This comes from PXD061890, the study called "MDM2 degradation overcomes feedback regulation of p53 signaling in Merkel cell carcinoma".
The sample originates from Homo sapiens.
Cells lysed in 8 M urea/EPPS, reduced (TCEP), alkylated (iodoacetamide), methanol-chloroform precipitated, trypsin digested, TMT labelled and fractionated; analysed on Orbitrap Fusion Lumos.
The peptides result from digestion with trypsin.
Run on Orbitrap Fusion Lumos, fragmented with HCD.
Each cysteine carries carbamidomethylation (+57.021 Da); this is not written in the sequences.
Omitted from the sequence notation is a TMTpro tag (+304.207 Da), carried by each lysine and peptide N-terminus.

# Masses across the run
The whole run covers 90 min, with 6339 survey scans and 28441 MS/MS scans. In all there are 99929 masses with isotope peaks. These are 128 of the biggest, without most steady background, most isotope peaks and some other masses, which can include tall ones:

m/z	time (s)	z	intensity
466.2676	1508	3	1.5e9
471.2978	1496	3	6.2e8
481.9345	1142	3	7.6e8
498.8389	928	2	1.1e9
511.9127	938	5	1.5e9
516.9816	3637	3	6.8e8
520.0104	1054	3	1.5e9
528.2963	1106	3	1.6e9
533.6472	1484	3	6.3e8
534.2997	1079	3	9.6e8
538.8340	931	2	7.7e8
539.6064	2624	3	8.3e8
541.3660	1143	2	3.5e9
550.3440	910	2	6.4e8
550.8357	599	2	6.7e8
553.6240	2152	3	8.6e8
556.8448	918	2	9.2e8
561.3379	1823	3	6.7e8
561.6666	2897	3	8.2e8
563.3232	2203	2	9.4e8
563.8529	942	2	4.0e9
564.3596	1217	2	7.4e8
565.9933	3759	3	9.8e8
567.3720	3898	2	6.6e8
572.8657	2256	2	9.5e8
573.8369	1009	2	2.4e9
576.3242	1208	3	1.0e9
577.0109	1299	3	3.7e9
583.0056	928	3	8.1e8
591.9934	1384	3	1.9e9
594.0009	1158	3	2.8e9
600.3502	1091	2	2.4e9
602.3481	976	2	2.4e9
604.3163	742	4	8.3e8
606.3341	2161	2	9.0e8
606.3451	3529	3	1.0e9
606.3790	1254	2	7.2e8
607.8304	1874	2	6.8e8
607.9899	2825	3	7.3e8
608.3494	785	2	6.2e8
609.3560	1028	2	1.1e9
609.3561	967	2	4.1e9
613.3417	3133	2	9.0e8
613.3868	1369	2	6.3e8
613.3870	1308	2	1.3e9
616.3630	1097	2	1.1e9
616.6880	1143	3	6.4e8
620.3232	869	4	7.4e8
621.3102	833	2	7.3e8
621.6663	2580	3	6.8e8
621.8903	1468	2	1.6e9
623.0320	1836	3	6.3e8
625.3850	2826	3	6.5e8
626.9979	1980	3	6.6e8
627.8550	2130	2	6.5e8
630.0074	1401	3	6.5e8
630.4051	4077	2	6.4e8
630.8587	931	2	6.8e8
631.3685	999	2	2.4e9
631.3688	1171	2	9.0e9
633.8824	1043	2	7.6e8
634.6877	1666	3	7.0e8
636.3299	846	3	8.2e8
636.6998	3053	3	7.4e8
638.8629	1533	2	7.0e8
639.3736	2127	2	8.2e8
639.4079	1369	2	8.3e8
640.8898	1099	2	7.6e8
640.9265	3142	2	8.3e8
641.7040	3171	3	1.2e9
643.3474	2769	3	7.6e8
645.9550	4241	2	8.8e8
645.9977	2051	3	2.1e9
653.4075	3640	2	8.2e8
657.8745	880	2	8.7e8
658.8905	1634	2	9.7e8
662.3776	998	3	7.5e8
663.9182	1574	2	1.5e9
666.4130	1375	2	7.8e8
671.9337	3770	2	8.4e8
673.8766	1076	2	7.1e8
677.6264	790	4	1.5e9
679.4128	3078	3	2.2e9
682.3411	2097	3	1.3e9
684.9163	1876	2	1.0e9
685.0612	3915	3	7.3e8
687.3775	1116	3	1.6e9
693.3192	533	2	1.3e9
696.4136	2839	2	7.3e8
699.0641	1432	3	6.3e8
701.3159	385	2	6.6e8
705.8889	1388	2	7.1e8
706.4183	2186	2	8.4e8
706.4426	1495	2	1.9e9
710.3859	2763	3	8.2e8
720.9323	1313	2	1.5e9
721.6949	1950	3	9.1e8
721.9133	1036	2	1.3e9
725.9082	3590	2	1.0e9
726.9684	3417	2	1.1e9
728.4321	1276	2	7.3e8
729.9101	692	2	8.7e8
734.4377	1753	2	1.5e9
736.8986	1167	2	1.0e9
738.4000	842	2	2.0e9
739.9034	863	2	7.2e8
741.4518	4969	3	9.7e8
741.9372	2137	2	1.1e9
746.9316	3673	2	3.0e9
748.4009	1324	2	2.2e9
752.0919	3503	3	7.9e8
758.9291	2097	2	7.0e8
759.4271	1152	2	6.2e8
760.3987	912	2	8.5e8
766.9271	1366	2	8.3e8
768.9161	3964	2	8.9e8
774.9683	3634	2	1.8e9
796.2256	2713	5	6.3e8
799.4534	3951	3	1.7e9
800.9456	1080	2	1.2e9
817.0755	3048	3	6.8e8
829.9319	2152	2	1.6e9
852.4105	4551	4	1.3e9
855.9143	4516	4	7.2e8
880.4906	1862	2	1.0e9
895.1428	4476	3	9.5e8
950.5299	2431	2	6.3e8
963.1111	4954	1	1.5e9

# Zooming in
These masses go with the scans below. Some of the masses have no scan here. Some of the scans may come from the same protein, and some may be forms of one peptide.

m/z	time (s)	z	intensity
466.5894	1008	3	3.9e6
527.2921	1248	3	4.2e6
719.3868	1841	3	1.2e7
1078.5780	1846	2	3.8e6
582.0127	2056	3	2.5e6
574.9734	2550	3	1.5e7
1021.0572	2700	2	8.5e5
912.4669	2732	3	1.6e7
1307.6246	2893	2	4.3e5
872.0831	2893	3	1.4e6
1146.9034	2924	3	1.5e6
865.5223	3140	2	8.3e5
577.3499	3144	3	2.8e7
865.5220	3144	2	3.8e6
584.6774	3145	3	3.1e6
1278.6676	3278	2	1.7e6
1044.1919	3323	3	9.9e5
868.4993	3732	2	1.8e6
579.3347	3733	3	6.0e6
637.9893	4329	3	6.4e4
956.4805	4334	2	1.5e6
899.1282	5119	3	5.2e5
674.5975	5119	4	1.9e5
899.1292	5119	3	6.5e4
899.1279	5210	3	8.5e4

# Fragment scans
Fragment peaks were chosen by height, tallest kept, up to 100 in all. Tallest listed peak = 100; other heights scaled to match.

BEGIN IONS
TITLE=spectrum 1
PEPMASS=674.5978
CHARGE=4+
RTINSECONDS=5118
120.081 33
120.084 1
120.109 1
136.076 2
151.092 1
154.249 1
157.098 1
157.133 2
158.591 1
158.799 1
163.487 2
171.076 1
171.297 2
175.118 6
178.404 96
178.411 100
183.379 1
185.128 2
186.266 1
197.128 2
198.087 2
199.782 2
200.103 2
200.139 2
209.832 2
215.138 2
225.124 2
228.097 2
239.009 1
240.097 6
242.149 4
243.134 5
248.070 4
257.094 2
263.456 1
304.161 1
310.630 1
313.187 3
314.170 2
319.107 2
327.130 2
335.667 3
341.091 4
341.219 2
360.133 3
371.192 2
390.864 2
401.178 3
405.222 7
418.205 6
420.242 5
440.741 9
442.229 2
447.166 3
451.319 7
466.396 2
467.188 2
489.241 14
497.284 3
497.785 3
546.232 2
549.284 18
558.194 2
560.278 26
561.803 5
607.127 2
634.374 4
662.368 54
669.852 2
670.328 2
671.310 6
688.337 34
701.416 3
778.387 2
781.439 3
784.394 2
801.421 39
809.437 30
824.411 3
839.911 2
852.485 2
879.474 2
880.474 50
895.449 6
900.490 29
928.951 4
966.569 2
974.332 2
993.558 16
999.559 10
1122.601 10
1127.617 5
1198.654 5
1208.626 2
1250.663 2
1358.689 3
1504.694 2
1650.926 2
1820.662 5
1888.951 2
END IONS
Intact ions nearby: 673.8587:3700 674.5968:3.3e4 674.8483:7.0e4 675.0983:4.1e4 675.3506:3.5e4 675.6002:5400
Annotation:
- y1, 175.118
- y2, 304.161
- y3, 418.205
- y4, 489.241
- y5, 560.278
- y6, 688.337
- y7, 801.421
- y8, 900.490
- y9, 999.559
- y10, 1127.617
- y11, 1198.654
- y12, 1358.689
- b1, 420.242
- b2, 549.284
- b3, 662.368
- b4, 809.437
- b5, 880.474
- b6, 993.558
- b7, 1122.601
- b8, 1250.663
- y3-NH3, 401.178
- y6-NH3, 671.310
- y6-H2O^2, 335.667
- y7-NH3, 784.394
- y14-H2O^2, 778.387
- a3, 634.374
- a4, 781.439
- internal AL-CO, 157.133
- internal AL, 185.128
- internal AQ, 200.103
- internal EL-CO, 215.138
- internal EL-H2O, 225.124
- internal LQ, 242.149
- internal EL, 243.134
- internal SC, 248.070
- internal LQA, 313.187
- internal ALE, 314.170
- internal SCA, 319.107
- internal VLQ, 341.219
- internal CAQ, 360.133
- internal LEQ, 371.192
- internal ALEQ, 442.229
- internal QSCA, 447.166
- imm(F), 120.081
Likeliest peptide: DELFALEQSCAQVVLQAANER [99%]

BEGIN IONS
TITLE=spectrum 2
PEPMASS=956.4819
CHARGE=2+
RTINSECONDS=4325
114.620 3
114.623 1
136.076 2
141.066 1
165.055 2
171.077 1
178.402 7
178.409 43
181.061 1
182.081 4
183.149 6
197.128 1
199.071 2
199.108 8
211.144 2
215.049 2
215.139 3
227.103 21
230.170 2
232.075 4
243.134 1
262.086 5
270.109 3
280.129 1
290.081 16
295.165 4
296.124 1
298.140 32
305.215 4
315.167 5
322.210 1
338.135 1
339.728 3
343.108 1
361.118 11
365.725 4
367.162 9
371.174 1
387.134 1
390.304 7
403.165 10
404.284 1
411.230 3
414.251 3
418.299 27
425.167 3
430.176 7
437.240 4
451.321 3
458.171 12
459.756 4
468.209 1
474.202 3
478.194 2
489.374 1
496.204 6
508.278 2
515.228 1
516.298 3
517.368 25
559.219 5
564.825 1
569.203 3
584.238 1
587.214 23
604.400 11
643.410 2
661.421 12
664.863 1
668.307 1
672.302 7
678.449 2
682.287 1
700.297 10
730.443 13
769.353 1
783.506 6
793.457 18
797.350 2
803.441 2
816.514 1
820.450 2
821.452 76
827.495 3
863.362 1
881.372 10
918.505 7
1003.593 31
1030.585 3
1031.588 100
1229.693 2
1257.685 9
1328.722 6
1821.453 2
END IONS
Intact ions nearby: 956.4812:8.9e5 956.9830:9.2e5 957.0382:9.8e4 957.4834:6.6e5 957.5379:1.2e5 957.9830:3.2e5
Annotation:
- y1, 182.081
- y2, 295.165
- y4, 584.238
- y7, 881.372
- b1, 418.299
- b2, 517.368
- b3, 604.400
- b4, 661.421
- b5, 821.452
- b6, 918.505
- b7, 1031.588
- b9, 1257.685
- b10, 1328.722
- y7-H2O, 863.362
- b4-H2O, 643.410
- b5-H2O, 803.441
- a1, 390.304
- a2, 489.374
- a5, 793.457
- a7, 1003.593
- a9, 1229.693
- internal PL-CO, 183.149
- internal PE-CO, 199.108
- internal PL, 211.144
- internal EL-CO, 215.139
- internal PE, 227.103
- internal AC, 232.075
- internal EL, 243.134
- internal CE-CO, 262.086
- internal PEA-H2O, 280.129
- internal CE, 290.081
- internal PEA, 298.140
- internal EAC-H2O, 343.108
- internal EAC, 361.118
- internal CPL, 371.174
- internal CEL, 403.165
- internal PLPE, 437.240
- internal PEAC, 458.171
- internal ACEL, 474.202
- internal PLPEA, 508.278
- internal PEACE, 587.214
- internal PLPEAC, 668.307
- internal PEACEL, 700.297
- imm(Y), 136.076
- intact tag, 305.215
Likeliest peptide: IVSGCPLPEACELY [99%]

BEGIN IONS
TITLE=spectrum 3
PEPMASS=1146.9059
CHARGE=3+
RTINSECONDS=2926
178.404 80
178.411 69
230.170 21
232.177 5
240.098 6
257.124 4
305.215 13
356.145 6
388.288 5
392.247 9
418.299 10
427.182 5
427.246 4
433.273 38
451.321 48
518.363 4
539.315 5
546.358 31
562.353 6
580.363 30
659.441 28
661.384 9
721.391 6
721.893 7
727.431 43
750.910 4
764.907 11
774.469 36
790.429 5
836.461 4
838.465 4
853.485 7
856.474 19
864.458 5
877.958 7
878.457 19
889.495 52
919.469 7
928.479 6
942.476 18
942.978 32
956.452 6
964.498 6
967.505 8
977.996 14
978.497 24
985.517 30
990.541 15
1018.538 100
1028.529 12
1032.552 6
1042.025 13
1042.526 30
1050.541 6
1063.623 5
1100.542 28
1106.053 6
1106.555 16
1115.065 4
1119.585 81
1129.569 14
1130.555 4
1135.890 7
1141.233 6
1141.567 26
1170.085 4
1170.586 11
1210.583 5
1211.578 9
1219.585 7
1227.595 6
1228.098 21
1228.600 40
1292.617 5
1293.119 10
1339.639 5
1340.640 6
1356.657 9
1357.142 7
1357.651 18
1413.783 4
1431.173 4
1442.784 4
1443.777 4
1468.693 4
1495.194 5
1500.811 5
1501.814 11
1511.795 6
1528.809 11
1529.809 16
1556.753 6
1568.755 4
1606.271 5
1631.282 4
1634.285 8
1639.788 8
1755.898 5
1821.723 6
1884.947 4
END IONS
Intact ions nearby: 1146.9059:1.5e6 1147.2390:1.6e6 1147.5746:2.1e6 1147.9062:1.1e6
Annotation:
- y1, 451.321
- y2, 580.363
- y3, 727.431
- y4, 856.474
- y5, 985.517
- y6, 1100.542
- y7, 1228.600
- y8, 1356.657
- b1, 392.247
- b2, 539.315
- b5, 853.485
- b5^2, 427.246
- b7, 1063.623
- b11^2, 721.391
- b12, 1528.809
- b12^2, 764.907
- b14^2, 877.958
- b15^2, 942.476
- b16^2, 977.996
- b17^2, 1042.025
- b18^2, 1106.053
- b19^2, 1170.085
- b20^2, 1227.595
- y2-H2O, 562.353
- y4-H2O, 838.465
- y5-H2O, 967.505
- y7-H2O, 1210.583
- y7-NH3, 1211.578
- y8-NH3, 1339.639
- b5-NH3, 836.461
- b12-NH3, 1511.795
- a12, 1500.811
- precursor-NH3^3, 1141.233
- internal PEE, 356.145
- internal PEEA, 427.182
- intact tag, 305.215
- b11^2 M+1, 721.893
- b15^2 M+1, 942.978
- b16^2 M+1, 978.497
- b17^2 M+1, 1042.526
- b19^2 M+1, 1170.586
- y8-NH3 M+1, 1340.640
- b12 M+1, 1529.809
Likeliest peptide: SFGTRPLSSGFSPEEAQQQDEEFEK [99%]

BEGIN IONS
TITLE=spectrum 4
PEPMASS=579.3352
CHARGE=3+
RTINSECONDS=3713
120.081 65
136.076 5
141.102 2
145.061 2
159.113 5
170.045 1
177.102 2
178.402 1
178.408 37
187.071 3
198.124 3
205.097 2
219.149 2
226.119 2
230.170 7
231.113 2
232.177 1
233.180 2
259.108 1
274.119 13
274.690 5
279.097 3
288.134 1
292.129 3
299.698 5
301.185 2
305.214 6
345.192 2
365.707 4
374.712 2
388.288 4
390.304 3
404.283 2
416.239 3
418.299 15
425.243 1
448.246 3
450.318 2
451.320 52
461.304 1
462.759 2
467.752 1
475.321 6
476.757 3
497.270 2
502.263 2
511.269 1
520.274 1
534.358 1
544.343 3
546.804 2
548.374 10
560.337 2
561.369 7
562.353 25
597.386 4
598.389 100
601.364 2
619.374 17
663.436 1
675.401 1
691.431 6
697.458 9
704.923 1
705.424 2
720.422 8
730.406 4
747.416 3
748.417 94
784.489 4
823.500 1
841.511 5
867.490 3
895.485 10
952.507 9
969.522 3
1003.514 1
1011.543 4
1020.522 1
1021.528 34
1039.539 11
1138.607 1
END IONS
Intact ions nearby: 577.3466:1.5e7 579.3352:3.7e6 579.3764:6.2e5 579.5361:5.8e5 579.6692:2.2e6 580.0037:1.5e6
Annotation:
- y1, 451.320
- y2, 598.389
- y2^2, 299.698
- y3, 697.458
- y4, 784.489
- y5, 841.511
- b1, 418.299
- b2, 475.321
- b3, 562.353
- b4, 619.374
- b5, 748.417
- b6, 895.485
- b7, 952.507
- b8, 1039.539
- b9, 1138.607
- y5-H2O, 823.500
- b3-H2O, 544.343
- b4-H2O, 601.364
- b5-H2O, 730.406
- b8-H2O, 1021.528
- a1, 390.304
- a3, 534.358
- a5, 720.422
- a6, 867.490
- a8, 1011.543
- internal GS, 145.061
- internal FG-CO, 177.102
- internal GE, 187.071
- internal FG, 205.097
- internal FGS-H2O, 274.119
- internal FGS, 292.129
- imm(F), 120.081
- intact tag, 305.214
Likeliest peptide: IGSGEFGSVFK [99%]

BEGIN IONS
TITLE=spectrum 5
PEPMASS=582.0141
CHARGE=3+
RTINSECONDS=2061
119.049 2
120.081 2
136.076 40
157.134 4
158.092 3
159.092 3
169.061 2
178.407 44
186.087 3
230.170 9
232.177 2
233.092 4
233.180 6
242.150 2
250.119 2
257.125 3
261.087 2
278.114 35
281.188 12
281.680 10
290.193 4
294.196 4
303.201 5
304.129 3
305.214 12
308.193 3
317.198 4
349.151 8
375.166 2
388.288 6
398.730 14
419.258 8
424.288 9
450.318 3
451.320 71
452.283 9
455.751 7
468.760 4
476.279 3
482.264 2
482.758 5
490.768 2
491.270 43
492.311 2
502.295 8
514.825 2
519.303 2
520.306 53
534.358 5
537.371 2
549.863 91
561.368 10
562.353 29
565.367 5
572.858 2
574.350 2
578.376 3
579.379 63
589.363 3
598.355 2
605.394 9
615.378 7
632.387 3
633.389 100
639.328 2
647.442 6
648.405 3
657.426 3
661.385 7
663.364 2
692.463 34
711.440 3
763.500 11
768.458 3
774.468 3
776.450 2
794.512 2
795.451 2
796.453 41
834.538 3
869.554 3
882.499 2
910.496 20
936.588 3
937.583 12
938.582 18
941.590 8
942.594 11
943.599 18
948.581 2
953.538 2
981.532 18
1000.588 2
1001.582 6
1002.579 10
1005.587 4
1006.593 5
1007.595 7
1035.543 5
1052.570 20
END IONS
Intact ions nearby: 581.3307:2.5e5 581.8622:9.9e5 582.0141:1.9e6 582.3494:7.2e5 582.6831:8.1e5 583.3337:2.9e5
Annotation:
- y1, 451.320
- y2, 579.379
- y2^2, 290.193
- y3, 692.463
- y4, 763.500
- y5, 834.538
- y6, 948.581
- b1, 419.258
- b2, 520.306
- b3, 633.389
- b4, 796.453
- b5, 910.496
- b6, 981.532
- b7, 1052.570
- y2-H2O, 561.368
- y2-NH3, 562.353
- y2-NH3^2, 281.680
- b2-H2O, 502.295
- b3-H2O, 615.378
- b7-NH3, 1035.543
- a2, 492.311
- a3, 605.394
- a4, 768.458
- a5, 882.499
- a6, 953.538
- internal NA-CO, 158.092
- internal NA, 186.087
- internal IQ, 242.150
- internal YN-CO, 250.119
- internal NAA, 257.125
- internal YN, 278.114
- internal YNA, 349.151
- imm(Y), 136.076
- intact tag, 305.214
Likeliest peptide: NTIYNAAIQK [99%]

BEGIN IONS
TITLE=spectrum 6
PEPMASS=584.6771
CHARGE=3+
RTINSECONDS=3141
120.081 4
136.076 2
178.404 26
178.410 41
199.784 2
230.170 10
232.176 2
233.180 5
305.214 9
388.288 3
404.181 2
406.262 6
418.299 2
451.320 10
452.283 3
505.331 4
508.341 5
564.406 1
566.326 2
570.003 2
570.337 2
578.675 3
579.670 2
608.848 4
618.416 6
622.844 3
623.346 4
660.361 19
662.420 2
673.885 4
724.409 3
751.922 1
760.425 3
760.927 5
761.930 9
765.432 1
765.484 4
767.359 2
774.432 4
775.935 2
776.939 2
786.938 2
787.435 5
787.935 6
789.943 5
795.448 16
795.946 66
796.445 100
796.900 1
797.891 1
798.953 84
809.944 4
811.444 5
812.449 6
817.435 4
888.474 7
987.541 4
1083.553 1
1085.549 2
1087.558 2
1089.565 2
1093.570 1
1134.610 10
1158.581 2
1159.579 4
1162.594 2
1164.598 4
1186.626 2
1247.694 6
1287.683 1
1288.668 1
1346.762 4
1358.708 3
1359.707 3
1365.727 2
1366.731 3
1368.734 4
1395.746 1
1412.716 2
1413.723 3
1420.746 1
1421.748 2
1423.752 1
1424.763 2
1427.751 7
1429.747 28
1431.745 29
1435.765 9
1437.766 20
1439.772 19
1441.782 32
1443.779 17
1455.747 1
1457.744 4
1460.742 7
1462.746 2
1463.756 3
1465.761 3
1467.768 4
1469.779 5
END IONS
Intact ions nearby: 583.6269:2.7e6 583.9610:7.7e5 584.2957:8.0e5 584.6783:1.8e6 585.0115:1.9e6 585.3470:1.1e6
Annotation:
- y1, 451.320
- y2, 508.341
- y5, 817.435
- y6, 888.474
- y7, 987.541
- y8, 1134.610
- y9, 1247.694
- y10, 1346.762
- y10^2, 673.885
- b1, 406.262
- b2, 505.331
- b3, 618.416
- b4, 765.484
- precursor-H2O^3, 578.675
- imm(F), 120.081
- intact tag, 305.214
Likeliest peptide: TVIFVATGEGK with a sodium ion in place of a proton (+21.982 Da); the site is not settled [40%]

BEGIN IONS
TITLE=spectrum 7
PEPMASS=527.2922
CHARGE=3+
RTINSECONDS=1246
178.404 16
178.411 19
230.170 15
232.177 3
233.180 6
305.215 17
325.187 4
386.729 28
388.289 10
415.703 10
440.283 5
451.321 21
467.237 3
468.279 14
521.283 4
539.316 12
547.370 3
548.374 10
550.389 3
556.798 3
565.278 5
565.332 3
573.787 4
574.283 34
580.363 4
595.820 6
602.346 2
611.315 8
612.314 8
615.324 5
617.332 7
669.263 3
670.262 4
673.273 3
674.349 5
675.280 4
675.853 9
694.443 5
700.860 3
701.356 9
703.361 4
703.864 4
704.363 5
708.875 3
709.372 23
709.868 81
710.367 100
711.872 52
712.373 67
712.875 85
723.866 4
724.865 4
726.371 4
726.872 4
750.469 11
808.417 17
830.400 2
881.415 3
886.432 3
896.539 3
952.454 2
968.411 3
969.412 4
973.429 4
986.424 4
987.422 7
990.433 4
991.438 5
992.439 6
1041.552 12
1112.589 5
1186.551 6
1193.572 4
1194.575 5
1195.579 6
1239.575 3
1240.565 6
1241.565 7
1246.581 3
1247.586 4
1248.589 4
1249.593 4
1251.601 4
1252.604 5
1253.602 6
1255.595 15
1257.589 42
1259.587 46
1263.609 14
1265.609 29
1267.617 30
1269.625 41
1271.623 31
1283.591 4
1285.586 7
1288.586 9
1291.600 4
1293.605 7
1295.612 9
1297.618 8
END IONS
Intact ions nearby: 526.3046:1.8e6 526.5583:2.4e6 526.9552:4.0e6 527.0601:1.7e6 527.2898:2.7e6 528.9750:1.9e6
Annotation:
- y1, 451.321
- y2, 580.363
- y4, 750.469
- y7, 1041.552
- y7^2, 521.283
- y8, 1112.589
- y8^2, 556.798
- b1, 468.279
- b2, 539.316
- b5, 830.400
- a1, 440.283
- intact tag, 305.215
Likeliest peptide: YAPGDAVEK with a sodium ion in place of a proton (+21.982 Da) (unlocalised) [30%]

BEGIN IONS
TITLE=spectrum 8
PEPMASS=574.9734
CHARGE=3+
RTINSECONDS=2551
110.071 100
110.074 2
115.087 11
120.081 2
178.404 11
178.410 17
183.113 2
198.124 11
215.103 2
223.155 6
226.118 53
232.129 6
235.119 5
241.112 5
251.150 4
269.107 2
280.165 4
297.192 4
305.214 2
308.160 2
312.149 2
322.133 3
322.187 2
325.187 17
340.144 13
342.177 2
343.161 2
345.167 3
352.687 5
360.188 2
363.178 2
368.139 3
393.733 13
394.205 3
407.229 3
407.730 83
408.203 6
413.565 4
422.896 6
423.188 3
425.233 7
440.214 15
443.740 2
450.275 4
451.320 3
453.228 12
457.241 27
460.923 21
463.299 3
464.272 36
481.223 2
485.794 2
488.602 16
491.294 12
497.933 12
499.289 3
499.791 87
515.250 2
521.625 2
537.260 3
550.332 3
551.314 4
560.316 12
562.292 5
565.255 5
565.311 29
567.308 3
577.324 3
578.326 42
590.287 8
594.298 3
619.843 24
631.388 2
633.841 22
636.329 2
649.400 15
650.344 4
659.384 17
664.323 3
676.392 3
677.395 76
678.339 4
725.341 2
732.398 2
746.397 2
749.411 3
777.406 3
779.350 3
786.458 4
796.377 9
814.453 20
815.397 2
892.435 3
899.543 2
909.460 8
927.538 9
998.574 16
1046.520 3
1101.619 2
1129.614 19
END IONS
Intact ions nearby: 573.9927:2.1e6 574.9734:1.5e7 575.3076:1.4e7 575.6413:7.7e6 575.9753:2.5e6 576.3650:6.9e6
Annotation:
- y2, 232.129
- y3, 360.188
- y4, 457.241
- y5, 594.298
- y6, 725.341
- y6^2, 363.178
- y7, 796.377
- y8, 909.460
- y9, 1046.520
- b1, 491.294
- b2, 578.326
- b3, 677.395
- b4, 814.453
- b4^2, 407.730
- b5, 927.538
- b5^2, 464.272
- b6, 998.574
- b6^2, 499.791
- b7, 1129.614
- b7^2, 565.311
- b8^2, 633.841
- b10^2, 746.397
- y2-NH3, 215.103
- y3-H2O, 342.177
- y3-NH3, 343.161
- y4-NH3, 440.214
- y7-NH3, 779.350
- y8-NH3, 892.435
- y9-NH3^2, 515.250
- b2-H2O, 560.316
- b3-H2O, 659.384
- a1, 463.299
- a2, 550.332
- a3, 649.400
- a4, 786.458
- a5, 899.543
- a7, 1101.619
- internal PQ-CO, 198.124
- internal HI-CO, 223.155
- internal PQ, 226.118
- internal HP, 235.119
- internal MH-CO, 241.112
- internal HI, 251.150
- internal MH, 269.107
- internal HIA, 322.187
- internal PQV, 325.187
- internal AMH, 340.144
- internal HIAM, 453.228
- imm(H), 110.071
- intact tag, 305.214
Likeliest peptide: WSVHIAMHPQVN [99%]

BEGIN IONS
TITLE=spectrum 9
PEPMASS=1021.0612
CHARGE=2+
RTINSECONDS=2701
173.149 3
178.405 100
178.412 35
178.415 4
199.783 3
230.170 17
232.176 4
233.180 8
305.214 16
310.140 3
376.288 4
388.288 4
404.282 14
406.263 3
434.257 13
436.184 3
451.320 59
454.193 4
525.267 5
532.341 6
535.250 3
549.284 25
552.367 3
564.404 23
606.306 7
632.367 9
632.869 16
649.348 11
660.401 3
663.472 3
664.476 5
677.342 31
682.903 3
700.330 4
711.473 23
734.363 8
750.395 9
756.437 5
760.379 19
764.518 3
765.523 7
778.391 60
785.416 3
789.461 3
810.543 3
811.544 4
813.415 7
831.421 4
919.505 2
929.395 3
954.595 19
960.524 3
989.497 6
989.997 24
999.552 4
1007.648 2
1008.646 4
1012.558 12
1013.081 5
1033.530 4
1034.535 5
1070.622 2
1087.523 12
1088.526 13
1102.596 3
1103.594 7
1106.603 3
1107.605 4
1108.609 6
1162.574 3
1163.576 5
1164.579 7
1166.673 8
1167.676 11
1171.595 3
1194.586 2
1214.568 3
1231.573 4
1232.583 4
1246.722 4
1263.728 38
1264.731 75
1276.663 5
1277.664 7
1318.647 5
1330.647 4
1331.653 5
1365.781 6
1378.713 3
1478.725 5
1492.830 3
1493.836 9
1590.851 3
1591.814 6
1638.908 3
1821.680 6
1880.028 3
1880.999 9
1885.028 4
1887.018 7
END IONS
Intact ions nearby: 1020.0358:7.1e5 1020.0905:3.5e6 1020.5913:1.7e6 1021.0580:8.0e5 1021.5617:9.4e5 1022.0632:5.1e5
Annotation:
- y1, 451.320
- y2, 564.404
- y3, 711.473
- y4, 810.543
- y6, 954.595
- y8, 1166.673
- y9, 1263.728
- y9^2, 632.367
- y12, 1492.830
- b1, 434.257
- b2, 549.284
- b3, 606.306
- b4, 677.342
- b5, 778.391
- b8, 1087.523
- b10, 1231.573
- b11, 1330.647
- b5-H2O, 760.379
- a1, 406.263
- a4, 649.348
- a5, 750.395
- internal PPD, 310.140
- internal PPDGS, 454.193
- intact tag, 305.214
- b8 M+1, 1088.526
- y8 M+1, 1167.676
- b10 M+1, 1232.583
- b11 M+1, 1331.653
Likeliest peptide: EDGATPPDGSVFIK [99%]

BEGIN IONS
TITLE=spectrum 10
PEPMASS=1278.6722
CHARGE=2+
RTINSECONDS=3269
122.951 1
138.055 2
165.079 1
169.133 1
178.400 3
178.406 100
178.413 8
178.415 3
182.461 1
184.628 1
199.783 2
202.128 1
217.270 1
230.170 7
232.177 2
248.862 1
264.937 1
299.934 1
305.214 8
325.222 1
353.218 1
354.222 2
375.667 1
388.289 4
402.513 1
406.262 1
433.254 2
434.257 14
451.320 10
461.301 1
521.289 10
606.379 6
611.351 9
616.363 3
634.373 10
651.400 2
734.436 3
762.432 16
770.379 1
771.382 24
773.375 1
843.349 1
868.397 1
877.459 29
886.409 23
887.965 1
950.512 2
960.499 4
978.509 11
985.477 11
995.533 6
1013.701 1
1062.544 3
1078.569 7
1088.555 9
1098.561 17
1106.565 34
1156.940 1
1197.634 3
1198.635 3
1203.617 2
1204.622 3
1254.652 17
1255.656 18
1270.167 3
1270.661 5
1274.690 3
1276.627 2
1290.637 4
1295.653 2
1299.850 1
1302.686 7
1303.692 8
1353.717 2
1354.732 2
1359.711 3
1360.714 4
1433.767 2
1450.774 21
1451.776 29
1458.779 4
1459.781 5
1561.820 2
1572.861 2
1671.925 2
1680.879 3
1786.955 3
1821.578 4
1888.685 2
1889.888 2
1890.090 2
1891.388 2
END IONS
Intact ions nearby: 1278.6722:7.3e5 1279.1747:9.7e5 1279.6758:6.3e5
Annotation:
- y1, 451.320
- y2, 611.351
- y3, 771.382
- y4, 886.409
- y5, 985.477
- y6, 1098.561
- y7, 1197.634
- y8, 1254.652
- y9, 1353.717
- y10, 1450.774
- b1, 434.257
- b2, 521.289
- b3, 634.373
- b4, 762.432
- b5, 877.459
- b6, 978.509
- b7, 1106.565
- b8, 1203.617
- b9, 1302.686
- b10, 1359.711
- b11, 1458.779
- y4-H2O, 868.397
- b3-H2O, 616.363
- b6-H2O, 960.499
- b7-H2O, 1088.555
- a1, 406.262
- a3, 606.379
- a4, 734.436
- a6, 950.512
- a7, 1078.569
- a9, 1274.690
- internal PVGV, 353.218
- intact tag, 305.214
- y7 M+1, 1198.635
- y8 M+1, 1255.656
- b9 M+1, 1303.692
- y9 M+1, 1354.732
- b10 M+1, 1360.714
- y10 M+1, 1451.776
- b11 M+1, 1459.781
Likeliest peptide: ESLQDTQPVGVLVDCCK [99%]

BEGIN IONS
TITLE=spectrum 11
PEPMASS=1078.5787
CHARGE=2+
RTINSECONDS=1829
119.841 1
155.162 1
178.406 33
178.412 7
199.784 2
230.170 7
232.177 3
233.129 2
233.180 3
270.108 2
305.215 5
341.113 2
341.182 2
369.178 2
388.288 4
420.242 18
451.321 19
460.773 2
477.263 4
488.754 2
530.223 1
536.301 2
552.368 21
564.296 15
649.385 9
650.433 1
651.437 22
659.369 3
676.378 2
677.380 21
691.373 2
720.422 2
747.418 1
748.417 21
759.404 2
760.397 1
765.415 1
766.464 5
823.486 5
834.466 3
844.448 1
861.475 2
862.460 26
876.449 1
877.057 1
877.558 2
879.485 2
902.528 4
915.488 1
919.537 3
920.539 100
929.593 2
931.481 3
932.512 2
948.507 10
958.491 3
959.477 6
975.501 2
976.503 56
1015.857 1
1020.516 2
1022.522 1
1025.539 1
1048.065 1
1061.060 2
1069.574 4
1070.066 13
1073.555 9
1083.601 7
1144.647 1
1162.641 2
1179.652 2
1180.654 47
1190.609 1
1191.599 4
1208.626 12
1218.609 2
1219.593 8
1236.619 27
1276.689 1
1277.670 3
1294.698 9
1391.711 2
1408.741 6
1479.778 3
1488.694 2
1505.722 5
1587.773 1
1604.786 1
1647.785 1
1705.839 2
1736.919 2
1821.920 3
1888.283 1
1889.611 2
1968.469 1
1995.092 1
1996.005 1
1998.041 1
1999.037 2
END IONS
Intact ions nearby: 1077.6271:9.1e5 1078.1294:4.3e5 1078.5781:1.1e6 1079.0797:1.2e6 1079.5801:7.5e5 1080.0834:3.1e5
Annotation:
- y1, 451.321
- y2, 552.368
- y3, 651.437
- y4, 766.464
- y5, 823.486
- y6, 920.539
- y7, 1083.601
- y8, 1180.654
- y9, 1294.698
- y10, 1408.741
- y11, 1479.778
- y14, 1736.919
- b1, 420.242
- b2, 477.263
- b3, 564.296
- b4, 677.380
- b5, 748.417
- b6, 862.460
- b7, 976.503
- b8, 1073.555
- b9, 1236.619
- b12, 1505.722
- b13, 1604.786
- b14, 1705.839
- y6-H2O, 902.528
- y8-H2O, 1162.641
- y9-H2O, 1276.689
- y9-NH3, 1277.670
- y10-NH3, 1391.711
- b4-H2O, 659.369
- b6-H2O, 844.448
- b7-H2O, 958.491
- b7-NH3, 959.477
- b9-H2O, 1218.609
- b9-NH3, 1219.593
- b12-NH3, 1488.694
- b13-NH3, 1587.773
- a3, 536.301
- a4, 649.385
- a5, 720.422
- a6, 834.466
- a7, 948.507
- a9, 1208.626
- precursor-H2O^2, 1069.574
- precursor-NH3^2, 1070.066
- internal PGD, 270.108
- internal PGDV, 369.178
- internal PYPGD, 530.223
- intact tag, 305.215
Likeliest peptide: DGSLANNPYPGDVTK [99%]

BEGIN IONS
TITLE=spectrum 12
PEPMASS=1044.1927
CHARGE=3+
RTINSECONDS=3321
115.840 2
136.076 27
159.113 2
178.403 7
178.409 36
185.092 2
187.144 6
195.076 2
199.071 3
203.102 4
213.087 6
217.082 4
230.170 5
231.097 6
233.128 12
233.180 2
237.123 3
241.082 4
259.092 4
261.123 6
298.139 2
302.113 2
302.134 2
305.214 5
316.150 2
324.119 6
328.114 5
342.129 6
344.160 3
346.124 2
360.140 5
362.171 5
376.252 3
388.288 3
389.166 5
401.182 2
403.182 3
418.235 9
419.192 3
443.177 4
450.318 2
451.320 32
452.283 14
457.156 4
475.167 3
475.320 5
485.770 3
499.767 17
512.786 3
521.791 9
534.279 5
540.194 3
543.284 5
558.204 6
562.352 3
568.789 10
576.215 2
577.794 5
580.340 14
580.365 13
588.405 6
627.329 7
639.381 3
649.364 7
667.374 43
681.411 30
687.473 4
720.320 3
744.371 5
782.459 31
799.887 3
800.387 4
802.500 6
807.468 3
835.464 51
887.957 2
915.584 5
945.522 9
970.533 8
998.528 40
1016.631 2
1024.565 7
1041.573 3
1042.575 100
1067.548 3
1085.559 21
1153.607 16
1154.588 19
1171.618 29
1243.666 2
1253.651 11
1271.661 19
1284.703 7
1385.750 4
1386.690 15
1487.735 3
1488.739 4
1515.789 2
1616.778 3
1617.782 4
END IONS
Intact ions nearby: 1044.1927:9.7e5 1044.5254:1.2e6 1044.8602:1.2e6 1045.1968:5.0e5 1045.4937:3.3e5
Annotation:
- y1, 451.320
- y2, 580.365
- y3, 681.411
- y4, 782.459
- y5, 945.522
- y6, 1042.575
- y6^2, 521.791
- y7, 1171.618
- y8, 1284.703
- y9, 1385.750
- b1, 452.283
- b2, 580.340
- b3, 667.374
- b5, 835.464
- b6, 998.528
- b7, 1085.559
- b9, 1271.661
- b10, 1386.690
- b11, 1487.735
- b12, 1616.778
- y2-H2O, 562.352
- y6-H2O, 1024.565
- y6-H2O^2, 512.786
- y7-H2O, 1153.607
- y7-NH3^2, 577.794
- b3-H2O, 649.364
- b7-H2O, 1067.548
- b8-H2O, 1154.588
- b9-H2O, 1253.651
- a3, 639.381
- a5, 807.468
- a6, 970.533
- a9, 1243.666
- internal SP, 185.092
- internal DT-H2O, 199.071
- internal TT, 203.102
- internal TE-H2O, 213.087
- internal DT, 217.082
- internal TE, 231.097
- internal PY-CO, 233.128
- internal EE-H2O, 241.082
- internal EE, 259.092
- internal PY, 261.123
- internal VDT-H2O, 298.139
- internal SVD, 302.134
- internal VDT, 316.150
- internal DTE-H2O, 328.114
- internal TEE-H2O, 342.129
- internal PYT-H2O, 344.160
- internal DTE, 346.124
- internal TEE, 360.140
- internal PYT, 362.171
- internal SSVD, 389.166
- internal SVDT, 403.182
- internal SPAY, 419.192
- internal DTEE, 475.167
- imm(Y), 136.076
- intact tag, 305.214
- b11 M+1, 1488.739
- b12 M+1, 1617.782
Likeliest peptide: FQSPAYSSVDTEETIEPYTTEK [99%]

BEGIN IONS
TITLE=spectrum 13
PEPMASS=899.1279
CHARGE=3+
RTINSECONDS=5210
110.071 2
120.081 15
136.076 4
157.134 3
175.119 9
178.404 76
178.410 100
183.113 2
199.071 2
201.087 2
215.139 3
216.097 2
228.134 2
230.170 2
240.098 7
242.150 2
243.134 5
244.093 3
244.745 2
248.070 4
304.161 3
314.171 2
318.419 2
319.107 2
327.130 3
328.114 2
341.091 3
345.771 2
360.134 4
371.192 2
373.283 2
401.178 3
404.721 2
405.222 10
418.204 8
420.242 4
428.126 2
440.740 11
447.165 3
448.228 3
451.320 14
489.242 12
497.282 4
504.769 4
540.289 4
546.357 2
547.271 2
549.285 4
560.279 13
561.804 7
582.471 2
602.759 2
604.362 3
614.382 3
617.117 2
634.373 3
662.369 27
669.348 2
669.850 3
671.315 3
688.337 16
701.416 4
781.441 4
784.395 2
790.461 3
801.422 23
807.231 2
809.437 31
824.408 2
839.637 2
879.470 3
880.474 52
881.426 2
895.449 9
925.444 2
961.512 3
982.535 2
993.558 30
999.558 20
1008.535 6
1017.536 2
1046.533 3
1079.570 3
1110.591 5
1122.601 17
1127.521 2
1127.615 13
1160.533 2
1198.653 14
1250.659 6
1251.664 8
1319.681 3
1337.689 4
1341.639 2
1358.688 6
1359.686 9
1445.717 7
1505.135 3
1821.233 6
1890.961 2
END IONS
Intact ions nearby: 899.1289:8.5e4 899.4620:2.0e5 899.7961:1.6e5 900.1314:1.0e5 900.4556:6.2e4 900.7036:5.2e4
Same neutral mass as scan 1, in a different charge state, but 2 min later. Shared peaks include scan 1's y4, y5, y6, y7, y9, y10, y11 and y12.
Annotation:
- y1, 175.119
- y2, 304.161
- y3, 418.204
- y4, 489.242
- y5, 560.279
- y6, 688.337
- y7, 801.422
- y9, 999.558
- y10, 1127.615
- y11, 1198.653
- y12, 1358.688
- y13, 1445.717
- b1, 420.242
- b2, 549.285
- b3, 662.369
- b4, 809.437
- b5, 880.474
- b6, 993.558
- b7, 1122.601
- b8, 1250.659
- b9, 1337.689
- y3-NH3, 401.178
- y6-NH3, 671.315
- y7-NH3, 784.395
- y9-NH3, 982.535
- y10-NH3, 1110.591
- b9-H2O, 1319.681
- a3, 634.373
- a4, 781.441
- internal EL-CO, 215.139
- internal QS, 216.097
- internal QV, 228.134
- internal LQ, 242.150
- internal EL, 243.134
- internal NE, 244.093
- internal SC, 248.070
- internal ALE, 314.171
- internal SCA, 319.107
- internal CAQ, 360.134
- internal LEQ, 371.192
- internal QSCA, 447.165
- imm(F), 120.081
- b8 M+1, 1251.664
- y12 M+1, 1359.686
Likeliest peptide: DELFALEQSCAQVVLQAANER [99%]

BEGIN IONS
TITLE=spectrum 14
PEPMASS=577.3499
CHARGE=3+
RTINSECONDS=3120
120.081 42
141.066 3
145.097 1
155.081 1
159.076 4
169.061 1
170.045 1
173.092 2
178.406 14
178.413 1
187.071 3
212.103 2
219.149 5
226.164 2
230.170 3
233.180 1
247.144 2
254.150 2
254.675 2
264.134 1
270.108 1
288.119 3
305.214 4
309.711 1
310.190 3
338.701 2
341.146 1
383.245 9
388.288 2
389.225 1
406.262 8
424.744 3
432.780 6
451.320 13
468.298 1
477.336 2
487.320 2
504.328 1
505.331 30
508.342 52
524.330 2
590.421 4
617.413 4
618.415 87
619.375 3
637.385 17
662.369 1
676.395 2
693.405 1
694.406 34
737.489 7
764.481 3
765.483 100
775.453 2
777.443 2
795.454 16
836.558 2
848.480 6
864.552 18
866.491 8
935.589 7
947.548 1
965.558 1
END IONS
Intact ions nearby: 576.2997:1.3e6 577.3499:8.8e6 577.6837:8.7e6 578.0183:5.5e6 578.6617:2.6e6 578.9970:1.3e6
Annotation:
- y1, 451.320
- y1^2, 226.164
- y2, 508.342
- y2^2, 254.675
- y3, 637.385
- y4, 694.406
- y5, 795.454
- y6, 866.491
- y7, 965.558
- b1, 406.262
- b2, 505.331
- b3, 618.415
- b4, 765.483
- b5, 864.552
- b6, 935.589
- y3-H2O, 619.375
- y3-H2O^2, 310.190
- y4-H2O, 676.395
- y4-H2O^2, 338.701
- y5-H2O, 777.443
- y5-H2O^2, 389.225
- y6-H2O, 848.480
- y6-H2O^2, 424.744
- y7-H2O, 947.548
- b2-H2O, 487.320
- a2, 477.336
- a3, 590.421
- a4, 737.489
- a5, 836.558
- internal TG-H2O, 141.066
- internal AT-CO, 145.097
- internal AT-H2O, 155.081
- internal TG, 159.076
- internal GE-H2O, 169.061
- internal AT, 173.092
- internal GE, 187.071
- internal FV-CO, 219.149
- internal FV, 247.144
- internal TGE-H2O, 270.108
- internal TGE, 288.119
- imm(F), 120.081
- intact tag, 305.214
Likeliest peptide: TVIFVATGEGK [99%]

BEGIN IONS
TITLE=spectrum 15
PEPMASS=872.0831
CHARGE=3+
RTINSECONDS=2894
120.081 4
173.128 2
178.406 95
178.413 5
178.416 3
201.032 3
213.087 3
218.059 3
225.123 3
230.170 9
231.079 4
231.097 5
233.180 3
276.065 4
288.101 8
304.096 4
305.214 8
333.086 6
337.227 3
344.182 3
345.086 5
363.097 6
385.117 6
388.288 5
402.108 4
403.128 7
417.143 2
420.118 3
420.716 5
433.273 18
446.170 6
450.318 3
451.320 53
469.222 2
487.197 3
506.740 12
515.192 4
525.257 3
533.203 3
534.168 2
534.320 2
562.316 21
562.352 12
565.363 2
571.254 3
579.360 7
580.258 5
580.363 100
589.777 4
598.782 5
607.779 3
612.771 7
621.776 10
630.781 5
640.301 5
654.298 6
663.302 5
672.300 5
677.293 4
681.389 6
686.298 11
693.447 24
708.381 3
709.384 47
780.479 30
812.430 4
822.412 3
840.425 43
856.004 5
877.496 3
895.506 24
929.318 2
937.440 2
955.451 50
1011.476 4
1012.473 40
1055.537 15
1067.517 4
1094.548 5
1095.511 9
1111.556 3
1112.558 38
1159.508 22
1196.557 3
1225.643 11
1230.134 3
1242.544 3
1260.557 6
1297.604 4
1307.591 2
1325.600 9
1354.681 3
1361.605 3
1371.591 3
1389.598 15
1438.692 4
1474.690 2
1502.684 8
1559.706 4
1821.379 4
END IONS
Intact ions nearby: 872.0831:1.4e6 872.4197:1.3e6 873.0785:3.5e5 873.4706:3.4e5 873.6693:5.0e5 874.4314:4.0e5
Annotation:
- y1, 451.320
- y2, 580.363
- y3, 693.447
- y4, 780.479
- y5, 895.506
- y6, 1055.537
- y7, 1112.558
- y8, 1225.643
- y9, 1354.681
- b1, 433.273
- b2, 562.316
- b3, 709.384
- b4, 840.425
- b5, 955.451
- b6, 1012.473
- b7, 1159.508
- b8, 1260.557
- b9, 1389.598
- b10, 1502.684
- b11, 1559.706
- y2-H2O, 562.352
- y5-H2O, 877.496
- y7-H2O, 1094.548
- b4-H2O, 822.412
- b5-H2O, 937.440
- b7-CH4SO, 1095.511
- b8-CH4SO, 1196.557
- b8-H2O, 1242.544
- b9-CH4SO, 1325.600
- b9-H2O, 1371.591
- b10-CH4SO, 1438.692
- a2, 534.320
- a3, 681.389
- a4, 812.430
- a9, 1361.605
- a10, 1474.690
- internal TE-H2O, 213.087
- internal GC, 218.059
- internal TE, 231.097
- internal CD, 276.065
- internal MDG, 304.096
- internal GCD, 333.086
- internal TEL, 344.182
- internal CDS-H2O, 345.086
- internal CDS, 363.097
- internal GCDS, 420.118
- internal LGCD, 446.170
- imm(F), 120.081
- intact tag, 305.214
Likeliest peptide: QEFMDGM[Oxidation]TELGCDSIEK [99%]

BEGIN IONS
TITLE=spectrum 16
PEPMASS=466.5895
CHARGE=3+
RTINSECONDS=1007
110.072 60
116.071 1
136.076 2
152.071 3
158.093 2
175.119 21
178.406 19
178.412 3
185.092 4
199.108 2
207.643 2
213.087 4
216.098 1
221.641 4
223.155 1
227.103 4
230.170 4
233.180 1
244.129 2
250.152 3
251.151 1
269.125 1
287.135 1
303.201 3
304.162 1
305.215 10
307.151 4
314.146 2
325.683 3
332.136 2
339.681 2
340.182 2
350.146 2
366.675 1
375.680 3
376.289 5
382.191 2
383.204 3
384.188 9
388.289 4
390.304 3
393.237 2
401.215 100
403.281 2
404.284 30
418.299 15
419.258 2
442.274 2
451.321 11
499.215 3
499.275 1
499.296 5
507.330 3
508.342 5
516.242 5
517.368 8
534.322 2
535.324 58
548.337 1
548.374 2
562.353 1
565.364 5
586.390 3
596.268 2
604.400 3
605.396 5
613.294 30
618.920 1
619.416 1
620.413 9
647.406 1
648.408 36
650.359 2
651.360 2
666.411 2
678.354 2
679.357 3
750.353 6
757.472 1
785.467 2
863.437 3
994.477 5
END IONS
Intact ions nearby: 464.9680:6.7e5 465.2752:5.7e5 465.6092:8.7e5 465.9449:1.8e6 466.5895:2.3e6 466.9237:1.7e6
Annotation:
- y1, 175.119
- y2, 304.162
- y3, 401.215
- y4, 516.242
- y5, 613.294
- y5^2, 307.151
- y6, 750.353
- y6^2, 375.680
- y7, 863.437
- y8, 994.477
- b1, 404.284
- b2, 535.324
- b3, 648.408
- b4, 785.467
- b4^2, 393.237
- b6^2, 499.275
- y1-NH3, 158.093
- y2-NH3, 287.135
- y3-H2O, 383.204
- y3-NH3, 384.188
- y4-NH3, 499.215
- y5-NH3, 596.268
- y6-H2O^2, 366.675
- a1, 376.289
- a2, 507.330
- a3, 620.413
- a4, 757.472
- internal PD-CO, 185.092
- internal PE-CO, 199.108
- internal PD, 213.087
- internal IH-CO, 223.155
- internal PE, 227.103
- internal IH, 251.151
- internal HPD, 350.146
- internal MIH, 382.191
- imm(H), 110.072
- intact tag, 305.215
Likeliest peptide: VMIHPDPER [99%]

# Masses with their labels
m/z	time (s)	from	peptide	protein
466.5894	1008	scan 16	VMIHPDPER	WEE1
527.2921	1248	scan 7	YAPGDAVEK with a sodium ion in place of a proton (+21.982 Da) (unlocalised) (only a guess)	NAT10, if the peptide is right
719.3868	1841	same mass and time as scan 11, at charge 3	DGSLANNPYPGDVTK	UBAP2
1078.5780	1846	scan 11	DGSLANNPYPGDVTK	UBAP2
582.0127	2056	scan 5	NTIYNAAIQK	PRMT9
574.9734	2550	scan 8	WSVHIAMHPQVN	FSCN1
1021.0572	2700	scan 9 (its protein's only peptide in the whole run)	EDGATPPDGSVFIK	TTC33 (rests on one peptide)
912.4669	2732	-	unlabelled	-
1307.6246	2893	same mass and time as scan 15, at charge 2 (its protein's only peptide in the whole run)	QEFMDGM[Oxidation]TELGCDSIEK	DCUN1D1 (rests on one peptide)
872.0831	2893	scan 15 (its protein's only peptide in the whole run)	QEFMDGM[Oxidation]TELGCDSIEK	DCUN1D1 (rests on one peptide)
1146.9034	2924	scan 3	SFGTRPLSSGFSPEEAQQQDEEFEK	TNKS1BP1
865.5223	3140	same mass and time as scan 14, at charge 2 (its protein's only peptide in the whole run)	TVIFVATGEGK	PGLS (rests on one peptide)
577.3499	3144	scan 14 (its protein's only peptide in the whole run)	TVIFVATGEGK	PGLS (rests on one peptide)
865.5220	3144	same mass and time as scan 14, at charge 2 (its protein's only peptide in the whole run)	TVIFVATGEGK	PGLS (rests on one peptide)
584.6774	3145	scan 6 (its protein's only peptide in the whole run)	TVIFVATGEGK with a sodium ion in place of a proton (+21.982 Da) (unlocalised) (only a guess)	PGLS, if the peptide is right (rests on one peptide)
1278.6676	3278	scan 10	ESLQDTQPVGVLVDCCK	NAT10
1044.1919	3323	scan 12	FQSPAYSSVDTEETIEPYTTEK	PRMT9
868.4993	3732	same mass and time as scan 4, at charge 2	IGSGEFGSVFK	WEE1
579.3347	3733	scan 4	IGSGEFGSVFK	WEE1
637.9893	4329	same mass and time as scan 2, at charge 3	IVSGCPLPEACELY	NAT10
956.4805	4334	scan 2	IVSGCPLPEACELY	NAT10
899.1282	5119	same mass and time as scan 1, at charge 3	DELFALEQSCAQVVLQAANER	FSCN1
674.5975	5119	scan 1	DELFALEQSCAQVVLQAANER	FSCN1
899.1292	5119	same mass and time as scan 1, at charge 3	DELFALEQSCAQVVLQAANER	FSCN1
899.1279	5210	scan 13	DELFALEQSCAQVVLQAANER	FSCN1

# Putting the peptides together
- Scans 1, 8 and 13: 2 peptides of Fascin (FSCN1, Q16658). These scans cover residues 132-143 and 251-271 of its 493 residues.
- Scans 2 and 10: 2 peptides of RNA cytidine acetyltransferase (NAT10, Q9H0A0). These scans cover residues 240-256 and 495-508 of its 1025 residues. Scan 7 may belong here too.
- Scans 4 and 16: 2 peptides of Wee1-like protein kinase (WEE1, P30291). These scans cover residues 305-315 and 548-556 of its 646 residues.
- Scans 5 and 12: 2 peptides of Protein arginine N-methyltransferase 9 (PRMT9, Q6P2P2). These scans cover residues 163-172 and 335-356 of its 845 residues.